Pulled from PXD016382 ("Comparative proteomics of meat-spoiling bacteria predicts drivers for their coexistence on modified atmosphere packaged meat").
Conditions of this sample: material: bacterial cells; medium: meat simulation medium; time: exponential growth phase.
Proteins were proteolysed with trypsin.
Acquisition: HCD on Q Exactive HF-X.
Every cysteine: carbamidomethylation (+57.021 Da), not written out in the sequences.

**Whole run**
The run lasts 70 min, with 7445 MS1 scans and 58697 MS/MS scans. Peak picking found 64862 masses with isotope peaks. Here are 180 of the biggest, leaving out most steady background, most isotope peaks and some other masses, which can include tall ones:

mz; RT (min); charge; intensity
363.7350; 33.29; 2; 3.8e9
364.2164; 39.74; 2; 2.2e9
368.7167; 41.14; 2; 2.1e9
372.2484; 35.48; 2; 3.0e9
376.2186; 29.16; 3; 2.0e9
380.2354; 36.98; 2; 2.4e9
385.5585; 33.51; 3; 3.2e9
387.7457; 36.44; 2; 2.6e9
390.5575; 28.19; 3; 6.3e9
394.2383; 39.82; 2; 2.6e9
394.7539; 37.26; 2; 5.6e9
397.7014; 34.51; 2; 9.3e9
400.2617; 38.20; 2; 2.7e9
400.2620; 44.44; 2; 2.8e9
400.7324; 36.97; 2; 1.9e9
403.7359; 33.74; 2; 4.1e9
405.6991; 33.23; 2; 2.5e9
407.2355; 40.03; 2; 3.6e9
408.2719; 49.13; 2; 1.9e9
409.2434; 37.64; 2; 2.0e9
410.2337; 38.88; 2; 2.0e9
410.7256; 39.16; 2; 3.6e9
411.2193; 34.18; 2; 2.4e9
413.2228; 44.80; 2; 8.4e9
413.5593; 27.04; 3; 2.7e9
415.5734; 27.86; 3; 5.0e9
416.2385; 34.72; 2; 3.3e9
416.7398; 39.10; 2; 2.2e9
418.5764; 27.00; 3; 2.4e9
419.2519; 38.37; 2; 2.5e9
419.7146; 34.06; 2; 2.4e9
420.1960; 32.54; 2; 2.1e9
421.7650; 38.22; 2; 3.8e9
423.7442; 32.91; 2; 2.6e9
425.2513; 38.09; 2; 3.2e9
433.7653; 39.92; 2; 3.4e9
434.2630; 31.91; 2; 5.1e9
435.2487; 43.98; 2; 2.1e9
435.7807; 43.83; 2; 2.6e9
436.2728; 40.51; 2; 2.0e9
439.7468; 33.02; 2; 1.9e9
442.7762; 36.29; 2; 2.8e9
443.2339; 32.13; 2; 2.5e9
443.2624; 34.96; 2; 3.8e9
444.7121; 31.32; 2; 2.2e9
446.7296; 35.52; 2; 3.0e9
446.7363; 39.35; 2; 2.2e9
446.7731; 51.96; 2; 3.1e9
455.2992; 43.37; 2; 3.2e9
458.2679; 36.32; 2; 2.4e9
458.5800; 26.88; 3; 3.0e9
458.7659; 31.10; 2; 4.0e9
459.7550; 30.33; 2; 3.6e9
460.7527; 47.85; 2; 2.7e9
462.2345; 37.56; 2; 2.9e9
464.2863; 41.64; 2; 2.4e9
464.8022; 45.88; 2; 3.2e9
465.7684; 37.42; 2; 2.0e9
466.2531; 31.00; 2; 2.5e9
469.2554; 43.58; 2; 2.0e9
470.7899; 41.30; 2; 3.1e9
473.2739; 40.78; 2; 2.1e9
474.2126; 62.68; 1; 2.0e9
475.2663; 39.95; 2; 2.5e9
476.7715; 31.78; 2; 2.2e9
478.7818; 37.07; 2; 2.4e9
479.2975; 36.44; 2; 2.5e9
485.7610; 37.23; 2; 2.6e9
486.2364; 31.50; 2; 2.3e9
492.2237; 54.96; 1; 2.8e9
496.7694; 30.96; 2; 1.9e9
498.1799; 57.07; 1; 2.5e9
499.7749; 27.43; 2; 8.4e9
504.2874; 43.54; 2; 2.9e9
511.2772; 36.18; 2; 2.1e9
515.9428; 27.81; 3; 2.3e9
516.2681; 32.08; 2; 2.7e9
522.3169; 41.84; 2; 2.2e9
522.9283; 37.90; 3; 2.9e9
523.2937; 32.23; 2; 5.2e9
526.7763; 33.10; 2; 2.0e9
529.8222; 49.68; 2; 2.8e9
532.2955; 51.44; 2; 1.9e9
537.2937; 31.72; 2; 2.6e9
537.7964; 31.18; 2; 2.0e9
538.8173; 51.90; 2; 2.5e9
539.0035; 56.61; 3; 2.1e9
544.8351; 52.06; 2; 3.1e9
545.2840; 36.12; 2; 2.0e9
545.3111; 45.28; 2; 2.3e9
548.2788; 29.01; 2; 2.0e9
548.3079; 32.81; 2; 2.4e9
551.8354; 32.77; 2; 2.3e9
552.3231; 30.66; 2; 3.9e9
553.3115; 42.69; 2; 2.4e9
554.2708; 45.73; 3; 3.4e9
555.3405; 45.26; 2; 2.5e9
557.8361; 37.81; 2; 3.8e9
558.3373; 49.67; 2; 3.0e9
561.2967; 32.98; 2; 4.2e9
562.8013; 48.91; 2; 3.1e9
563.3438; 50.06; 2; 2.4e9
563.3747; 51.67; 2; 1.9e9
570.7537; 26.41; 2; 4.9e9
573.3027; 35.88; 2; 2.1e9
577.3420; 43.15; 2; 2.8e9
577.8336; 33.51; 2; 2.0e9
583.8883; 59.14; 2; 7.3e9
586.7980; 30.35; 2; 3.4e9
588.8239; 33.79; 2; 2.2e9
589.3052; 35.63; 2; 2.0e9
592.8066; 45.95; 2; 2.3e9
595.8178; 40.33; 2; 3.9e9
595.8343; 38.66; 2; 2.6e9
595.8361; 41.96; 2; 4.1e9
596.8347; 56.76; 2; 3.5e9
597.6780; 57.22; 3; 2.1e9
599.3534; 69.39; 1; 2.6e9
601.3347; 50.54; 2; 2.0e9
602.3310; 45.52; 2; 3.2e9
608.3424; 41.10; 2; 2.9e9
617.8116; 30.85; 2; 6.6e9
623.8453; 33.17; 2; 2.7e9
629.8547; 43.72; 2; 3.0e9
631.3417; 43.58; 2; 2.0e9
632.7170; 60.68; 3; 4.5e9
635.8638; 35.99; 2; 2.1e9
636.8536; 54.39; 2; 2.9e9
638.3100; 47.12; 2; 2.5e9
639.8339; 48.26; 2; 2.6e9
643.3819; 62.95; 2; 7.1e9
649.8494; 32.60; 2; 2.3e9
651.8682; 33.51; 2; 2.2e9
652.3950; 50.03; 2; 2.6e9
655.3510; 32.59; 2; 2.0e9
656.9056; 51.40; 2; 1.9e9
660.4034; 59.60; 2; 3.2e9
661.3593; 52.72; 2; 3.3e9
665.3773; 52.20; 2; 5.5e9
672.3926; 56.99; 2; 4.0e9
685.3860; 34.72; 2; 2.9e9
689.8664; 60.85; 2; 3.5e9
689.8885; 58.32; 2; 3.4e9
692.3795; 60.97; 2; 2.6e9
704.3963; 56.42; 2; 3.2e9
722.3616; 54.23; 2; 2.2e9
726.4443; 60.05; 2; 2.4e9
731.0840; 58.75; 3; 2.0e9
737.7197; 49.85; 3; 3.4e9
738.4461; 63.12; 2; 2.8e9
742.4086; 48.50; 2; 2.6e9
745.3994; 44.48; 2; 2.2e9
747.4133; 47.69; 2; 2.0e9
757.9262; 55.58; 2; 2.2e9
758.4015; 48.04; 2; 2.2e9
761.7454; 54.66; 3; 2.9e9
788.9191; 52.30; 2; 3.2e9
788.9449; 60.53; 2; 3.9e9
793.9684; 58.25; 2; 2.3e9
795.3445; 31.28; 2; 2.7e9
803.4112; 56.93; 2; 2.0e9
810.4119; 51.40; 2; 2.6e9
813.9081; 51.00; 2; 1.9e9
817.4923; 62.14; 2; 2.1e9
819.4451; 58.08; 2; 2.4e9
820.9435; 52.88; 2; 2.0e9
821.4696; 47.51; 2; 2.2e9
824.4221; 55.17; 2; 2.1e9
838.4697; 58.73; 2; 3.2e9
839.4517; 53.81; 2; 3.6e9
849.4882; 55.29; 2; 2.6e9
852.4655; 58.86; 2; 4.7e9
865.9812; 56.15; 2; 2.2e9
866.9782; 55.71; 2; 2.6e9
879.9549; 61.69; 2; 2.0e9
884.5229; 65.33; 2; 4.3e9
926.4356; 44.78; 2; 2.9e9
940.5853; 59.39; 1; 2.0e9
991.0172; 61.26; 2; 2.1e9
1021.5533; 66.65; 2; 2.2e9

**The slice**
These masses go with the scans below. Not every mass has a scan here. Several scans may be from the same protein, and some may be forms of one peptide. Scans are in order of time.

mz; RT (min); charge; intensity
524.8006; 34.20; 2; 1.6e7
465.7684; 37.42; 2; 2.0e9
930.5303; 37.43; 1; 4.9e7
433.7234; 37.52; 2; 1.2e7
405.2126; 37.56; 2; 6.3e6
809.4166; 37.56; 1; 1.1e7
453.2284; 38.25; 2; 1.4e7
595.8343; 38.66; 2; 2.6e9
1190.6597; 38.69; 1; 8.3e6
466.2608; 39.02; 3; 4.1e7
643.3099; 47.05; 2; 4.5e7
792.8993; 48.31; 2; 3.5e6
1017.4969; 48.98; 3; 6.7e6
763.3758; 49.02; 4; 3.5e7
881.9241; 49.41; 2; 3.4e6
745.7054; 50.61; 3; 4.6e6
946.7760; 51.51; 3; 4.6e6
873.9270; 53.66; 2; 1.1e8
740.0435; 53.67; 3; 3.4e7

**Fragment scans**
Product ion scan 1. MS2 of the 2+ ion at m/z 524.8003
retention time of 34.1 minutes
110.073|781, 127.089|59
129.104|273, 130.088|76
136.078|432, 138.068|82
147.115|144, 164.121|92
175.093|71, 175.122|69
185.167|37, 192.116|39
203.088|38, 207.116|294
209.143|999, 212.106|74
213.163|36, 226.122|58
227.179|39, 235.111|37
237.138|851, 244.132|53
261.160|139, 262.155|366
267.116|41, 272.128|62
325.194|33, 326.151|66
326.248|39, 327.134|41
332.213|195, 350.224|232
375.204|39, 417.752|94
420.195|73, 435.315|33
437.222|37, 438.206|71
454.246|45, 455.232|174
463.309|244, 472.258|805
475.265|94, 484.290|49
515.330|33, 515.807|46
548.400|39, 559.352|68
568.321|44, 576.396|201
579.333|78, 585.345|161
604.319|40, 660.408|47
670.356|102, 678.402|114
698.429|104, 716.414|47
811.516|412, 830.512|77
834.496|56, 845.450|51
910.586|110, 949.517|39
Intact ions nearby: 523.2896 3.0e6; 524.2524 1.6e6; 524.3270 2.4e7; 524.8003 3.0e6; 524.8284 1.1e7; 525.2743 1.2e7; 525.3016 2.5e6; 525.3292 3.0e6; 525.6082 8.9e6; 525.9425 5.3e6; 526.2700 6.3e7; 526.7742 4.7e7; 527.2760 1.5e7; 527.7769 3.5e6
Proposed sequence: VDGVVKFER
Estimated confidence: 90%
Source protein: Large ribosomal subunit protein bL27 (rpmA, A0A1D2LZK1)
Fragment ions: 175.12 y1, 244.13 a3, 272.13 b3, 417.75 y7++, 475.27 y8++, 579.33 y4, 678.40 y5, 834.50 y7, 949.52 y8
Another precursor seems to contribute: HVIILPNNK/2 at m/z 524.33, with 147.12 y1, 237.14 b2, 261.16 y2, 350.22 b3, 375.20 y3, 463.31 b4, 472.26 y4, 576.40 b5, 585.35 y5, 698.43 y6, 811.52 y7, 910.59 y8

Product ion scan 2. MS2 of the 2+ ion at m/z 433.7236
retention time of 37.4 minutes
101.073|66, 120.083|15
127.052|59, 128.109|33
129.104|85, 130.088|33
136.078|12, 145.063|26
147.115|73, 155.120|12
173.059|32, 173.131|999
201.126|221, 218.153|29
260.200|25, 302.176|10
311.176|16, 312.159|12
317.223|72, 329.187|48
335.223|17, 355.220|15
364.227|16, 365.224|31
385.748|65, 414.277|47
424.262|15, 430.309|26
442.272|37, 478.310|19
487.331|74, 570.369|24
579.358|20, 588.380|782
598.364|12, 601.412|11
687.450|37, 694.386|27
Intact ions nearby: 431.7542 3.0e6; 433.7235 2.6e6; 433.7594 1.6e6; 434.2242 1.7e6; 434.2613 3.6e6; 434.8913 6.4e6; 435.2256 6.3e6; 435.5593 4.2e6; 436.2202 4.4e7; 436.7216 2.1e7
Proposed sequence: GDDTLFAK
Estimated confidence: 99%
Source protein: Large ribosomal subunit protein bL27 (rpmA, A0A1D2LZK1)
Fragment ions: 120.08 imm F, 129.10 y1-H2O, 130.09 y1-NH3, 145.06 a2, 147.12 y1, 173.06 b2, 201.13 y2-NH3, 218.15 y2, 365.22 y3, 478.31 y4, 579.36 y5, 694.39 y6

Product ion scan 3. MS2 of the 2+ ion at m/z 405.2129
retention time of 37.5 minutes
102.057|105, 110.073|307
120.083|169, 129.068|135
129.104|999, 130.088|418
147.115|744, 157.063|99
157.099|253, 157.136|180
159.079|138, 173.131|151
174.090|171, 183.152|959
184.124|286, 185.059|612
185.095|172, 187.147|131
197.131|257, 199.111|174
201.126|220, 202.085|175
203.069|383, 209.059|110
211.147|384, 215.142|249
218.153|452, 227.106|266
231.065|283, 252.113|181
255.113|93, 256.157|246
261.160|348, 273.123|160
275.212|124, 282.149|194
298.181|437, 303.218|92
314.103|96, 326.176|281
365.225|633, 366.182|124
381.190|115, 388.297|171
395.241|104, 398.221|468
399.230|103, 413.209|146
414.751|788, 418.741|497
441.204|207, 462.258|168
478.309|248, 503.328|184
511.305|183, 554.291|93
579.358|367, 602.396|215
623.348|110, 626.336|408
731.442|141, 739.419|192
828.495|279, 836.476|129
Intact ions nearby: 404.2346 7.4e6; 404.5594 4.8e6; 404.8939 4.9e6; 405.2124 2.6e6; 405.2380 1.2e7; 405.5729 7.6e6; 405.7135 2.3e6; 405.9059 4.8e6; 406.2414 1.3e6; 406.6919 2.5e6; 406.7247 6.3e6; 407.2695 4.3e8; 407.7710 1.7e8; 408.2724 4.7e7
Relative to scan 2, the neutral mass is about 57.02 Da lighter. Shared peaks include scan 2's y1, y2, y3, y4 and y5.
Proposed sequence: DDTLFAK
Estimated confidence: 99%
Source protein: Large ribosomal subunit protein bL27 (rpmA, A0A1D2LZK1)
Fragment ions: 120.08 imm F, 129.10 y1-H2O, 130.09 y1-NH3, 147.12 y1, 201.13 y2-NH3, 203.07 a2, 218.15 y2, 231.07 b2, 314.10 b3-H2O, 365.23 y3, 478.31 y4, 579.36 y5

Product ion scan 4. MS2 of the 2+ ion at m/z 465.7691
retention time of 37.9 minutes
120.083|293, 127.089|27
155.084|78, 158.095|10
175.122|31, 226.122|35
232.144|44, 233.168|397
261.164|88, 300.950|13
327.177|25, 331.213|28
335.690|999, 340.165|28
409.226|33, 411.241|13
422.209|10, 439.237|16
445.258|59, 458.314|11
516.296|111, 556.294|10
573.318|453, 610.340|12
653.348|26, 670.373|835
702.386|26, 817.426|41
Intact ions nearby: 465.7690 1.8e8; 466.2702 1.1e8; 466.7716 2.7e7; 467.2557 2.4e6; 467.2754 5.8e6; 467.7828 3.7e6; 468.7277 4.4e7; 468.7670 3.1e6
Proposed sequence: IFPGANVGR
Estimated confidence: 99%
Source protein: Large ribosomal subunit protein bL27 (rpmA, A0A1D2LZK1)
Fragment ions: 120.08 imm F, 127.09 int PG-CO, 155.08 int PG, 158.10 y1-NH3, 175.12 y1, 226.12 int PGA, 232.14 y2, 233.17 a2, 261.16 b2, 327.18 y7-NH3++, 331.21 y3, 335.69 y7++, 340.17 int PGAN, 409.23 y8++, 439.24 int PGANV, 445.26 y4, 516.30 y5, 556.29 y6-NH3, 573.32 y6, 653.35 y7-NH3, 670.37 y7

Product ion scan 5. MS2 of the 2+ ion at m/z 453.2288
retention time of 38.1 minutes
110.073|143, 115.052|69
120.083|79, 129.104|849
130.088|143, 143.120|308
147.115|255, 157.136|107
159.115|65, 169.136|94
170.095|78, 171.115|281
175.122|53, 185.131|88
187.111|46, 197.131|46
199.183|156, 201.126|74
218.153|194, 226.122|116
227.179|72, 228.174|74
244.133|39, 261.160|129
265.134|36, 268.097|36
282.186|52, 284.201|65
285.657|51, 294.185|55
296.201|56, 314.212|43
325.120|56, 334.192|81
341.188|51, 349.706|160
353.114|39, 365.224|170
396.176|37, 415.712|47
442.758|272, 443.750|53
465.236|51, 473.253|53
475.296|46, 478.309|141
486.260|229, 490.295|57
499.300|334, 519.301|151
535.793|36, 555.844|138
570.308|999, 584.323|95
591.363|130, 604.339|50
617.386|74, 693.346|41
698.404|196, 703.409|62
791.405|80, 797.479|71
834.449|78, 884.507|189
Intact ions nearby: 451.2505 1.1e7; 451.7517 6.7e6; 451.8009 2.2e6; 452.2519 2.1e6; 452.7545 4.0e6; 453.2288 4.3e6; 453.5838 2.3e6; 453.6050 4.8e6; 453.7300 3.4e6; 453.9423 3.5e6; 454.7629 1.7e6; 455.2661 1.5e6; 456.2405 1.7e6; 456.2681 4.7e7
Proposed sequence: GGD[Dehydrated]DTLFAK
Estimated confidence: 30%
Close rivals: GGDD[Dehydrated]TLFAK 30%; GGDDT[Dehydrated]LFAK 25%
Same sequence; the site is what is uncertain.
Source protein: Large ribosomal subunit protein bL27 (rpmA, A0A1D2LZK1)
Fragment ions under the best match: 115.05 b2, 120.08 imm F, 129.10 y1-H2O, 130.09 y1-NH3, 147.12 y1, 201.13 y2-NH3, 218.15 y2, 365.22 y3, 415.71 y8-H2O++, 478.31 y4, 791.41 y7

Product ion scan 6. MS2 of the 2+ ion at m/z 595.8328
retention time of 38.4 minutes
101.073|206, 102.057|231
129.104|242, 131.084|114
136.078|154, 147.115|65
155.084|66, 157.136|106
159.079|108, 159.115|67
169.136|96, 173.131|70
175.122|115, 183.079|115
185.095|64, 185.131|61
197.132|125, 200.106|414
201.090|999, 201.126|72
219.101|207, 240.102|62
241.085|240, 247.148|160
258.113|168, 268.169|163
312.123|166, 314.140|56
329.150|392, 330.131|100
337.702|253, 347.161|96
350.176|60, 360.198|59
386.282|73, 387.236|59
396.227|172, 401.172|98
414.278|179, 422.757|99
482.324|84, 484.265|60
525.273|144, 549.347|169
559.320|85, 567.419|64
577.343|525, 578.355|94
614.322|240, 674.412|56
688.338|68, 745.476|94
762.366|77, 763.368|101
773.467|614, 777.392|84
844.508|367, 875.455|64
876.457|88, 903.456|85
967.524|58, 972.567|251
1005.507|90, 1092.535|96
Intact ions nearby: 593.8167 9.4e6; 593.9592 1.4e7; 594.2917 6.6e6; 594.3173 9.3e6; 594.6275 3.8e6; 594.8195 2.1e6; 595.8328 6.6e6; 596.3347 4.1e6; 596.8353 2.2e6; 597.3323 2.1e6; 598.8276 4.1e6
Proposed sequence: KVSVYPVAQEA
Estimated confidence: 99%
Source protein: Large ribosomal subunit protein bL27 (rpmA, A0A1D2LZK1)
Fragment ions: 101.07 imm Q, 102.06 imm E, 136.08 imm Y, 169.14 int PV-CO, 197.13 int PV, 200.11 int AQ, 201.09 y2-H2O, 219.10 y2, 240.10 int QE-H2O, 258.11 int QE, 268.17 int PVA, 329.15 y3-H2O, 330.13 y3-NH3, 337.70 b6++, 347.16 y3, 350.18 int SVY, 360.20 int VYP, 386.28 a4, 387.24 b7++, 401.17 y4-NH3, 414.28 b4, 422.76 b8++, 525.27 int PVAQE, 549.35 a5, 577.34 b5, 614.32 y6, 745.48 a7, 773.47 b7, 777.39 y7, 844.51 b8, 876.46 y8, 972.57 b9

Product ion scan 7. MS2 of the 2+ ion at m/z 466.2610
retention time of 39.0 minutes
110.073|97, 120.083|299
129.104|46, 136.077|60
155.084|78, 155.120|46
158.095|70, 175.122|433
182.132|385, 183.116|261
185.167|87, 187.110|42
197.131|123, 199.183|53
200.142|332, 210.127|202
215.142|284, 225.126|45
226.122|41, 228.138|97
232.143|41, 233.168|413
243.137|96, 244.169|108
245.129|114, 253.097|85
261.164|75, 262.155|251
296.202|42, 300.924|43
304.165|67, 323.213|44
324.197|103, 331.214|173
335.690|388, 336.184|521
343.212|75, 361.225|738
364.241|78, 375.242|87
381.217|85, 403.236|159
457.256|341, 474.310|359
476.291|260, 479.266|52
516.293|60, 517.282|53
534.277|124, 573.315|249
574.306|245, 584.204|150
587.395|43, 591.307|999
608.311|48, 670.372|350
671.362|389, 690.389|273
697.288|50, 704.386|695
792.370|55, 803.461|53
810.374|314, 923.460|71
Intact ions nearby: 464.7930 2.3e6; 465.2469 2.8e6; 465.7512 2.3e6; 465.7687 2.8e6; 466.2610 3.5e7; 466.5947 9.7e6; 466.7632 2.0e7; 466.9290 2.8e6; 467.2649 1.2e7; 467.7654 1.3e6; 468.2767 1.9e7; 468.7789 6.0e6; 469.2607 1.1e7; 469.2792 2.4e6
Relative to scan 4, this peptide measures about 0.98 Da heavier. Shared peaks include that scan's b2, y1, y2 and y3. Shifted by that mass, divided by the ion's charge: that scan's y5 to 517.28, y6 to 574.31, y7 to 671.36, y7++ to 336.18.
Proposed sequence: IFPGAN[Deamidated]VGR
Estimated confidence: 95%
Source protein: Large ribosomal subunit protein bL27 (rpmA, A0A1D2LZK1)
Fragment ions: 120.08 imm F, 158.10 y1-NH3, 175.12 y1, 226.12 int PGA, 232.14 y2, 233.17 a2, 261.16 b2, 331.21 y3, 336.18 y7++, 457.26 parent-H2O++, 517.28 y5, 574.31 y6, 671.36 y7
Another precursor seems to contribute: QVLGMVER/2 at m/z 466.26, with 228.14 b2, 304.17 y2, 403.24 y3, 534.28 y4, 704.39 y6, 803.46 y7

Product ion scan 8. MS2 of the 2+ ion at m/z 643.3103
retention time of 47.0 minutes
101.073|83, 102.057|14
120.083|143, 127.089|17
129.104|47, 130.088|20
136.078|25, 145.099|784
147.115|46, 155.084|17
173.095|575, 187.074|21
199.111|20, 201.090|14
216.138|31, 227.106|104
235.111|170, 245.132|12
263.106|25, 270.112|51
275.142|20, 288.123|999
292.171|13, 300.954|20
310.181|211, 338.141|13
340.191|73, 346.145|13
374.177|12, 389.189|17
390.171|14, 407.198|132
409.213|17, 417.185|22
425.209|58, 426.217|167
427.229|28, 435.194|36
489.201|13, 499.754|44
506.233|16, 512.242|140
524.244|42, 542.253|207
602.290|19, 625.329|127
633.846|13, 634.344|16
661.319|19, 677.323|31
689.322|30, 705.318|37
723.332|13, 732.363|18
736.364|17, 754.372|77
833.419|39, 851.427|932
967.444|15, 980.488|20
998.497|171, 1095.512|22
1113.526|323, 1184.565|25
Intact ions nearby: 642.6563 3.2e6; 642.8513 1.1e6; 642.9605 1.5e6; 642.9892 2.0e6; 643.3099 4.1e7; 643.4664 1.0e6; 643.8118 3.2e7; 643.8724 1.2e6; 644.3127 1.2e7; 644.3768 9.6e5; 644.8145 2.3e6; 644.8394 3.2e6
Proposed sequence: TADFPELSDYK
Estimated confidence: 99%
Source protein: Peptidase T (pepT, A0A1D2LGF3)
Fragment ions: 102.06 imm E, 120.08 imm F, 129.10 y1-H2O, 130.09 y1-NH3, 136.08 imm Y, 145.10 a2, 147.12 y1, 155.08 b2-H2O, 173.10 b2, 187.07 int AD, 199.11 int PE-CO, 227.11 int PE, 235.11 int DF-CO, 245.13 int FP, 263.11 int DF, 270.11 b3-H2O, 288.12 b3, 292.17 y2-H2O, 310.18 y2, 340.19 int PEL, 374.18 int FPE, 407.20 y3-H2O, 417.19 b4-H2O, 425.21 y3, 426.22 y7++, 435.19 b4, 489.20 int DFPE, 499.75 y8++, 512.24 y4, 542.25 int PELSD, 625.33 y5, 705.32 int PELSDY, 736.36 y6-H2O, 754.37 y6, 833.42 y7-H2O, 851.43 y7, 980.49 y8-H2O, 998.50 y8, 1095.51 y9-H2O, 1113.53 y9, 1184.57 y10

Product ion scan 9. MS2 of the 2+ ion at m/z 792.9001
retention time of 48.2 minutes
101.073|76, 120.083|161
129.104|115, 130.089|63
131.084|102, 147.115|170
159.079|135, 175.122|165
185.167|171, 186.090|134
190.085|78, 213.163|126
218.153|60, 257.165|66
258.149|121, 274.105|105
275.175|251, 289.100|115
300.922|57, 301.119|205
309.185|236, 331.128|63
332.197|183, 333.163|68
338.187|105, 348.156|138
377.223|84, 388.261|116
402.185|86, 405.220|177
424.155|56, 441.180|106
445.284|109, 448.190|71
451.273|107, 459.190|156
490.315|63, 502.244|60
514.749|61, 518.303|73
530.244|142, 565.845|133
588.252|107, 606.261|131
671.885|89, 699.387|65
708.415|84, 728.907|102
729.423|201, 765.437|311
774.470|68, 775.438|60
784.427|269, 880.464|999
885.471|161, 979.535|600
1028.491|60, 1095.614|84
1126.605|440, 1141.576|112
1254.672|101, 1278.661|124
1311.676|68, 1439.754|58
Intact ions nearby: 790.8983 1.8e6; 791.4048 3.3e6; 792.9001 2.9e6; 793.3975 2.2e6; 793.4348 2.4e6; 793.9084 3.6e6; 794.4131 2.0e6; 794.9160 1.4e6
Proposed sequence: SADGQFVS[Formyl]GGSILYR
Estimated confidence: 90%
Source protein: Large ribosomal subunit protein bL27 (rpmA, A0A1D2LZK1)
Fragment ions: 101.07 imm Q, 120.08 imm F, 131.08 a2, 159.08 b2, 175.12 y1, 186.09 int GQ, 258.15 int GSI, 274.11 b3, 301.12 int DGQ, 331.13 b4, 333.16 int GQF, 338.19 y2, 441.18 b5-H2O, 448.19 int DGQF, 451.27 y3, 459.19 b5, 588.25 b6-H2O, 606.26 b6, 708.42 y6, 765.44 y7, 880.46 y8, 979.54 y9, 1126.61 y10, 1254.67 y11, 1311.68 y12

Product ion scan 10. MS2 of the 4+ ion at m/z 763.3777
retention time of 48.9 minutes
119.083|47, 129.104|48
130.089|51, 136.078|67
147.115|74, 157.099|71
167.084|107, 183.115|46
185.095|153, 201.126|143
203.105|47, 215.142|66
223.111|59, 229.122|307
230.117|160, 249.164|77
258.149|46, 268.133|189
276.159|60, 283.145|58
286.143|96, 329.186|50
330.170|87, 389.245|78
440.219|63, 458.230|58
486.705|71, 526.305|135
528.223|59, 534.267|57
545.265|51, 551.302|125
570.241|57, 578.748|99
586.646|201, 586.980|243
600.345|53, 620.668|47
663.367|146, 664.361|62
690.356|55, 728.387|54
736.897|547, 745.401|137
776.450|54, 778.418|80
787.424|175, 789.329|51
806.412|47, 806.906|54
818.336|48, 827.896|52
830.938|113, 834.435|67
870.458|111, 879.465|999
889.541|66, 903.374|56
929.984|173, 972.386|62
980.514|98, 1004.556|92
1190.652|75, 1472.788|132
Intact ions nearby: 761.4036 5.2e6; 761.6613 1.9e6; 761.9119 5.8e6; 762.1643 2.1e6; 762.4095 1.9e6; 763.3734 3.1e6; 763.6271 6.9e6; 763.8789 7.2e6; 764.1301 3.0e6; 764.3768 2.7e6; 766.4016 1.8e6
Proposed sequence: IDTQSDENSTTTPSTPGQWDLLHHLEK
Estimated confidence: 99%
Source protein: Peptidase T (pepT, A0A1D2LGF3)
Fragment ions: 129.10 y1-H2O, 130.09 y1-NH3, 147.12 y1, 157.10 int PS-CO, 167.08 int PS-H2O, 185.10 int PS, 201.13 a2, 203.11 int TT, 229.12 b2, 230.12 int TQ, 258.15 y2-H2O, 268.13 int TPS-H2O, 276.16 y2, 283.15 int PGQ, 286.14 int TPS, 330.17 b3, 389.25 y3, 440.22 b4-H2O, 458.23 b4, 526.31 y4, 545.27 b5, 586.65 y15+++, 586.98 y15+++ isotope, 663.37 y5, 728.39 y12-NH3++, 736.90 y12++, 776.45 y6, 778.42 y13-H2O++, 787.42 y13++, 789.33 b7, 830.94 y14++, 870.46 y15-H2O++, 879.47 y15++, 889.54 y7, 903.37 b8, 929.98 y16++, 980.51 y17++, 1190.65 y9, 1472.79 y12

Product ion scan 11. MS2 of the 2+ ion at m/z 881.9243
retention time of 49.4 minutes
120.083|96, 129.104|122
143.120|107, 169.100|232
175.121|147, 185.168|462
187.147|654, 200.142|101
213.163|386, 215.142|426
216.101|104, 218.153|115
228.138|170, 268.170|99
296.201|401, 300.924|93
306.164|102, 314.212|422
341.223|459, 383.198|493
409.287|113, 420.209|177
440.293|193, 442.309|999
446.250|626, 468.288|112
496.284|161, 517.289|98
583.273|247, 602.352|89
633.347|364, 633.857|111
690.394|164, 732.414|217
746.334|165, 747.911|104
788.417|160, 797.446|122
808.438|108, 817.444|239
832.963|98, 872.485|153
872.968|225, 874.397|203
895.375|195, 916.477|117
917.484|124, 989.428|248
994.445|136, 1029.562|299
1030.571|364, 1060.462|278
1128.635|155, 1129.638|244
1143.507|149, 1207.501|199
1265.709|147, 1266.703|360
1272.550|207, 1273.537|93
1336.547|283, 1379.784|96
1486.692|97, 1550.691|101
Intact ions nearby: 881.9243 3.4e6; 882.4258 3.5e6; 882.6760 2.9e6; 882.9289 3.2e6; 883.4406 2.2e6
Proposed sequence: VITIEM[Oxidation]ADQYYNMR
Estimated confidence: 99%
Source protein: Peptidase T (pepT, A0A1D2LGF3)
Fragment ions: 175.12 y1, 185.17 a2, 213.16 b2, 296.20 b3-H2O, 306.16 y2, 314.21 b3, 409.29 b4-H2O, 420.21 y3, 583.27 y4, 746.33 y5, 874.40 y6, 989.43 y7, 1060.46 y8, 1143.51 y9-CH4SO, 1207.50 y9, 1272.55 y10-CH4SO, 1336.55 y10, 1486.69 y12-CH4SO, 1550.69 y12

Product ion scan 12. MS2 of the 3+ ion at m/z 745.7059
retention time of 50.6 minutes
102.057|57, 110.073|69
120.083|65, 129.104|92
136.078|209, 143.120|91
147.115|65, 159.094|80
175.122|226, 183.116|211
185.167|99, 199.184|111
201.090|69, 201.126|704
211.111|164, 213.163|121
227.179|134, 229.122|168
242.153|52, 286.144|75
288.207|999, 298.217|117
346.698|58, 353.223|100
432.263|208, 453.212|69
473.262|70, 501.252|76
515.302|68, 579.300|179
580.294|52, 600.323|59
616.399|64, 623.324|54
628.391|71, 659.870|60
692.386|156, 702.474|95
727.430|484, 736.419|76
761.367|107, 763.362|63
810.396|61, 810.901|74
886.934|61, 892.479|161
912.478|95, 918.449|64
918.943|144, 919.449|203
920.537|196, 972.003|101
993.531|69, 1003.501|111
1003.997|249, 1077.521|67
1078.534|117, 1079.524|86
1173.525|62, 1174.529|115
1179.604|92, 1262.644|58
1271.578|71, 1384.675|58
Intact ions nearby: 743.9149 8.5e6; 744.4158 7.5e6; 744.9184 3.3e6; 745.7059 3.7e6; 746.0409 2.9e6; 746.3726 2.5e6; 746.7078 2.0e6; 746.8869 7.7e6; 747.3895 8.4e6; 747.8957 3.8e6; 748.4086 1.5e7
Proposed sequence: EVGLTDVHLDEN[Deamidated]GYLM[Oxidation]GTVR
Estimated confidence: 95%
Source protein: Peptidase T (pepT, A0A1D2LGF3)
Fragment ions: 102.06 a1, 110.07 imm H, 136.08 imm Y, 175.12 y1, 201.13 a2, 211.11 b2-H2O, 229.12 b2, 286.14 b3, 346.70 y6++, 432.26 y4, 515.30 y5-CH4SO, 579.30 y5, 628.39 y6-CH4SO, 692.39 y6, 761.37 y13++, 763.36 b14-H2O++, 810.90 y14++, 912.48 y8, 918.94 y16++, 919.45 y16++ isotope, 1004.00 y18++, 1271.58 y11, 1384.68 y12

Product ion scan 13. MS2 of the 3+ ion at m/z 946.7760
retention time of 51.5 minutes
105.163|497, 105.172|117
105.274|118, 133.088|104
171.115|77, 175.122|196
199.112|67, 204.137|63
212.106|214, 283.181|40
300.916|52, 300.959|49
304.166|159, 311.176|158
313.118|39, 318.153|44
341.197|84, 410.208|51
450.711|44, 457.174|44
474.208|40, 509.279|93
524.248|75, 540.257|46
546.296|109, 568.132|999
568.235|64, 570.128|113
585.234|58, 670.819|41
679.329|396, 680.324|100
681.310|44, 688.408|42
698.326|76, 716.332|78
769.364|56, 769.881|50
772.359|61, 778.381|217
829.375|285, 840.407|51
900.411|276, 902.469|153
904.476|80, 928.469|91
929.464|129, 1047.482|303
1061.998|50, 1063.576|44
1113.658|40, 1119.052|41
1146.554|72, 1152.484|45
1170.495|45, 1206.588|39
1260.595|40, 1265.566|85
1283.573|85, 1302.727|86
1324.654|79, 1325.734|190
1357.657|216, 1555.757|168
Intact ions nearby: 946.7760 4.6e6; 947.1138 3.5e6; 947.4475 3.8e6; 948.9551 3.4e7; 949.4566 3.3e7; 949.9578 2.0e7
Proposed sequence: GGTDGSQLSYM[Oxidation]GLPTPNVFAGGENMHGK
Estimated confidence: 90%
Source protein: Peptidase T (pepT, A0A1D2LGF3)
Fragment ions: 204.14 y2, 311.18 int PNV, 313.12 b4-H2O, 318.15 int M[Oxidation]GL, 341.20 y3, 410.21 int PTPN, 450.71 y9++, 457.17 b6-H2O, 509.28 int PTPNV, 524.25 y10++, 585.23 b7-H2O, 670.82 y13-NH3++, 679.33 y13++, 698.33 b8-H2O, 716.33 b8, 772.36 y7, 778.38 y15++, 829.38 y8, 900.41 y9, 1047.48 y10, 1062.00 y20++, 1146.55 y11, 1152.48 b12-H2O, 1170.50 b12, 1260.60 y12, 1265.57 b13-H2O, 1283.57 b13, 1357.66 y13, 1555.76 y15

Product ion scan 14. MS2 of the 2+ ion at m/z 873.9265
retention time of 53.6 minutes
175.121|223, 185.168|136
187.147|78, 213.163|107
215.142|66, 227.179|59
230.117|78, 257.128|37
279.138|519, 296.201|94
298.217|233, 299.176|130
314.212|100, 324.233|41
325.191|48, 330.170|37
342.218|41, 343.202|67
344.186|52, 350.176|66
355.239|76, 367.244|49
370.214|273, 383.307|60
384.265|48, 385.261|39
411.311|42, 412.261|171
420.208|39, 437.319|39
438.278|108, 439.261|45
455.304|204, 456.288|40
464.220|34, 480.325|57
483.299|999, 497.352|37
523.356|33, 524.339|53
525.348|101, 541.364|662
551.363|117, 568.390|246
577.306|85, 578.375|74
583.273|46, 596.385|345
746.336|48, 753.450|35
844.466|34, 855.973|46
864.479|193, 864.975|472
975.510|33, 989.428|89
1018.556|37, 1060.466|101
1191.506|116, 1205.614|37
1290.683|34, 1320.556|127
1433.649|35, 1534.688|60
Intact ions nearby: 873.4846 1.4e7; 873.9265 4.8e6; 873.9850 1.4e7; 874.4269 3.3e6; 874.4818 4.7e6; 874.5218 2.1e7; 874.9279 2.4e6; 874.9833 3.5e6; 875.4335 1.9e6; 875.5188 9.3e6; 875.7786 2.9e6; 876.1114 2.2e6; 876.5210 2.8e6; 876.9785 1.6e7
Against scan 11, the neutral mass is about 16.00 Da lighter. Recurring here: that scan's b2, b3, y1, y3, y4, y5, y7 and y8. Shifted by that mass: scan 11's y9 to 1191.51, y10 to 1320.56, y12 to 1534.69.
Proposed sequence: VITIEMADQYYNMR
Estimated confidence: 99%
Source protein: Peptidase T (pepT, A0A1D2LGF3)
Fragment ions: 175.12 y1, 185.17 a2, 213.16 b2, 296.20 b3-H2O, 314.21 b3, 420.21 y3, 583.27 y4, 746.34 y5, 989.43 y7, 1060.47 y8, 1191.51 y9, 1320.56 y10, 1433.65 y11, 1534.69 y12
Another precursor seems to contribute: QTLLFSATMPDPIRR/2 at m/z 873.48, with 230.12 b2, 343.20 b3, 456.29 b4, 541.36 y4, 753.45 y6, 1290.68 y11

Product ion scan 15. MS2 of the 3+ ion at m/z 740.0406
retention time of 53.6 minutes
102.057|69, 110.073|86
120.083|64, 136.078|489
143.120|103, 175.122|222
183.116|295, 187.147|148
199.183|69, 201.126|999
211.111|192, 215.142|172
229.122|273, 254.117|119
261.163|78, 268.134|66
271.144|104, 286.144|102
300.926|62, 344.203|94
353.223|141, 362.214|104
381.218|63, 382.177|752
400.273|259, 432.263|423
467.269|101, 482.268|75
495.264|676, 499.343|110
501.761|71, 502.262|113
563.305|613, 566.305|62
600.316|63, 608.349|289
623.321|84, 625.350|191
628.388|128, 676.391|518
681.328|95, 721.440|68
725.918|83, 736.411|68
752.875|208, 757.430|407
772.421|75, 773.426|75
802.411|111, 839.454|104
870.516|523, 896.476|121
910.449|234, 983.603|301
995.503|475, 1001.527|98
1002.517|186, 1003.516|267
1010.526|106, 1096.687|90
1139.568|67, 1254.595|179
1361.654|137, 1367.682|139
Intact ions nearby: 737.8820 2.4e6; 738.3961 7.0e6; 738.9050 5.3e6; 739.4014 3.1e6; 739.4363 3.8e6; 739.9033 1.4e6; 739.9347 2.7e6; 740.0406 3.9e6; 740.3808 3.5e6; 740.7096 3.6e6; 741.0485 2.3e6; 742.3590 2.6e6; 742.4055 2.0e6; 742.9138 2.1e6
Compared with scan 12, the neutral mass is about 17.00 Da lighter. Recurring here: that scan's b2, b3, y1 and y4. Shifted by that mass, divided by the ion's charge: that scan's y11 to 1254.60, y12 to 1367.68, y13++ to 752.88, y14++ to 802.41, y16++ to 910.45.
Proposed sequence: EVGLTDVHLDENGYLMGTVR
Estimated confidence: 99%
Source protein: Peptidase T (pepT, A0A1D2LGF3)
Fragment ions: 102.06 a1, 110.07 imm H, 136.08 imm Y, 175.12 y1, 187.15 int LT-CO, 201.13 a2, 211.11 b2-H2O, 215.14 int LT, 229.12 b2, 268.13 b3-H2O, 286.14 b3, 381.22 b4-H2O, 432.26 y4, 482.27 b5-H2O, 563.31 y5, 676.39 y6, 681.33 b13-H2O++, 752.88 y13++, 802.41 y14++, 839.45 y7, 896.48 y8, 910.45 y16++, 995.50 y18++, 1010.53 y9, 1139.57 y10, 1254.60 y11, 1361.65 b13-H2O, 1367.68 y12

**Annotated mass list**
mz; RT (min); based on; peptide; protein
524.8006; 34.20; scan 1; VDGVVKFER; rpmA
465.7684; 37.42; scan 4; IFPGANVGR; rpmA
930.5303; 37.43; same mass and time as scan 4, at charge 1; IFPGANVGR; rpmA
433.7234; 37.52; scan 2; GDDTLFAK; rpmA
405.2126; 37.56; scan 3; DDTLFAK; rpmA
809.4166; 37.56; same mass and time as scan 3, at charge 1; DDTLFAK; rpmA
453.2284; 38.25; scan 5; GGD[Dehydrated]DTLFAK (site uncertain); rpmA
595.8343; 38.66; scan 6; KVSVYPVAQEA; rpmA
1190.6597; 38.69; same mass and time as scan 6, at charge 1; KVSVYPVAQEA; rpmA
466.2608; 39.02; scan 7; IFPGAN[Deamidated]VGR; rpmA
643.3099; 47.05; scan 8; TADFPELSDYK; pepT
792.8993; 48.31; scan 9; SADGQFVS[Formyl]GGSILYR; rpmA
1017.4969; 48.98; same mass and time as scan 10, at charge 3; IDTQSDENSTTTPSTPGQWDLLHHLEK; pepT
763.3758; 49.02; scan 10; IDTQSDENSTTTPSTPGQWDLLHHLEK; pepT
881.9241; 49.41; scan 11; VITIEM[Oxidation]ADQYYNMR; pepT
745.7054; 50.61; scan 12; EVGLTDVHLDEN[Deamidated]GYLM[Oxidation]GTVR; pepT
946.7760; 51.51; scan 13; GGTDGSQLSYM[Oxidation]GLPTPNVFAGGENMHGK; pepT
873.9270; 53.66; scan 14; VITIEMADQYYNMR; pepT
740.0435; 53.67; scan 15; EVGLTDVHLDENGYLMGTVR; pepT

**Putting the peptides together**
- Scans 1, 2, 3, 4, 5, 6, 7 and 9: 7 peptides of Large ribosomal subunit protein bL27 (rpmA, A0A1D2LZK1). These scans cover residues 34-48, 54-80 and 87-97 of its 97 residues.
- Scans 8, 10, 11, 12, 13, 14 and 15: 5 peptides of Peptidase T (pepT, A0A1D2LGF3). These scans cover residues 15-41, 45-64, 114-124, 310-323 and 354-381 of its 406 residues.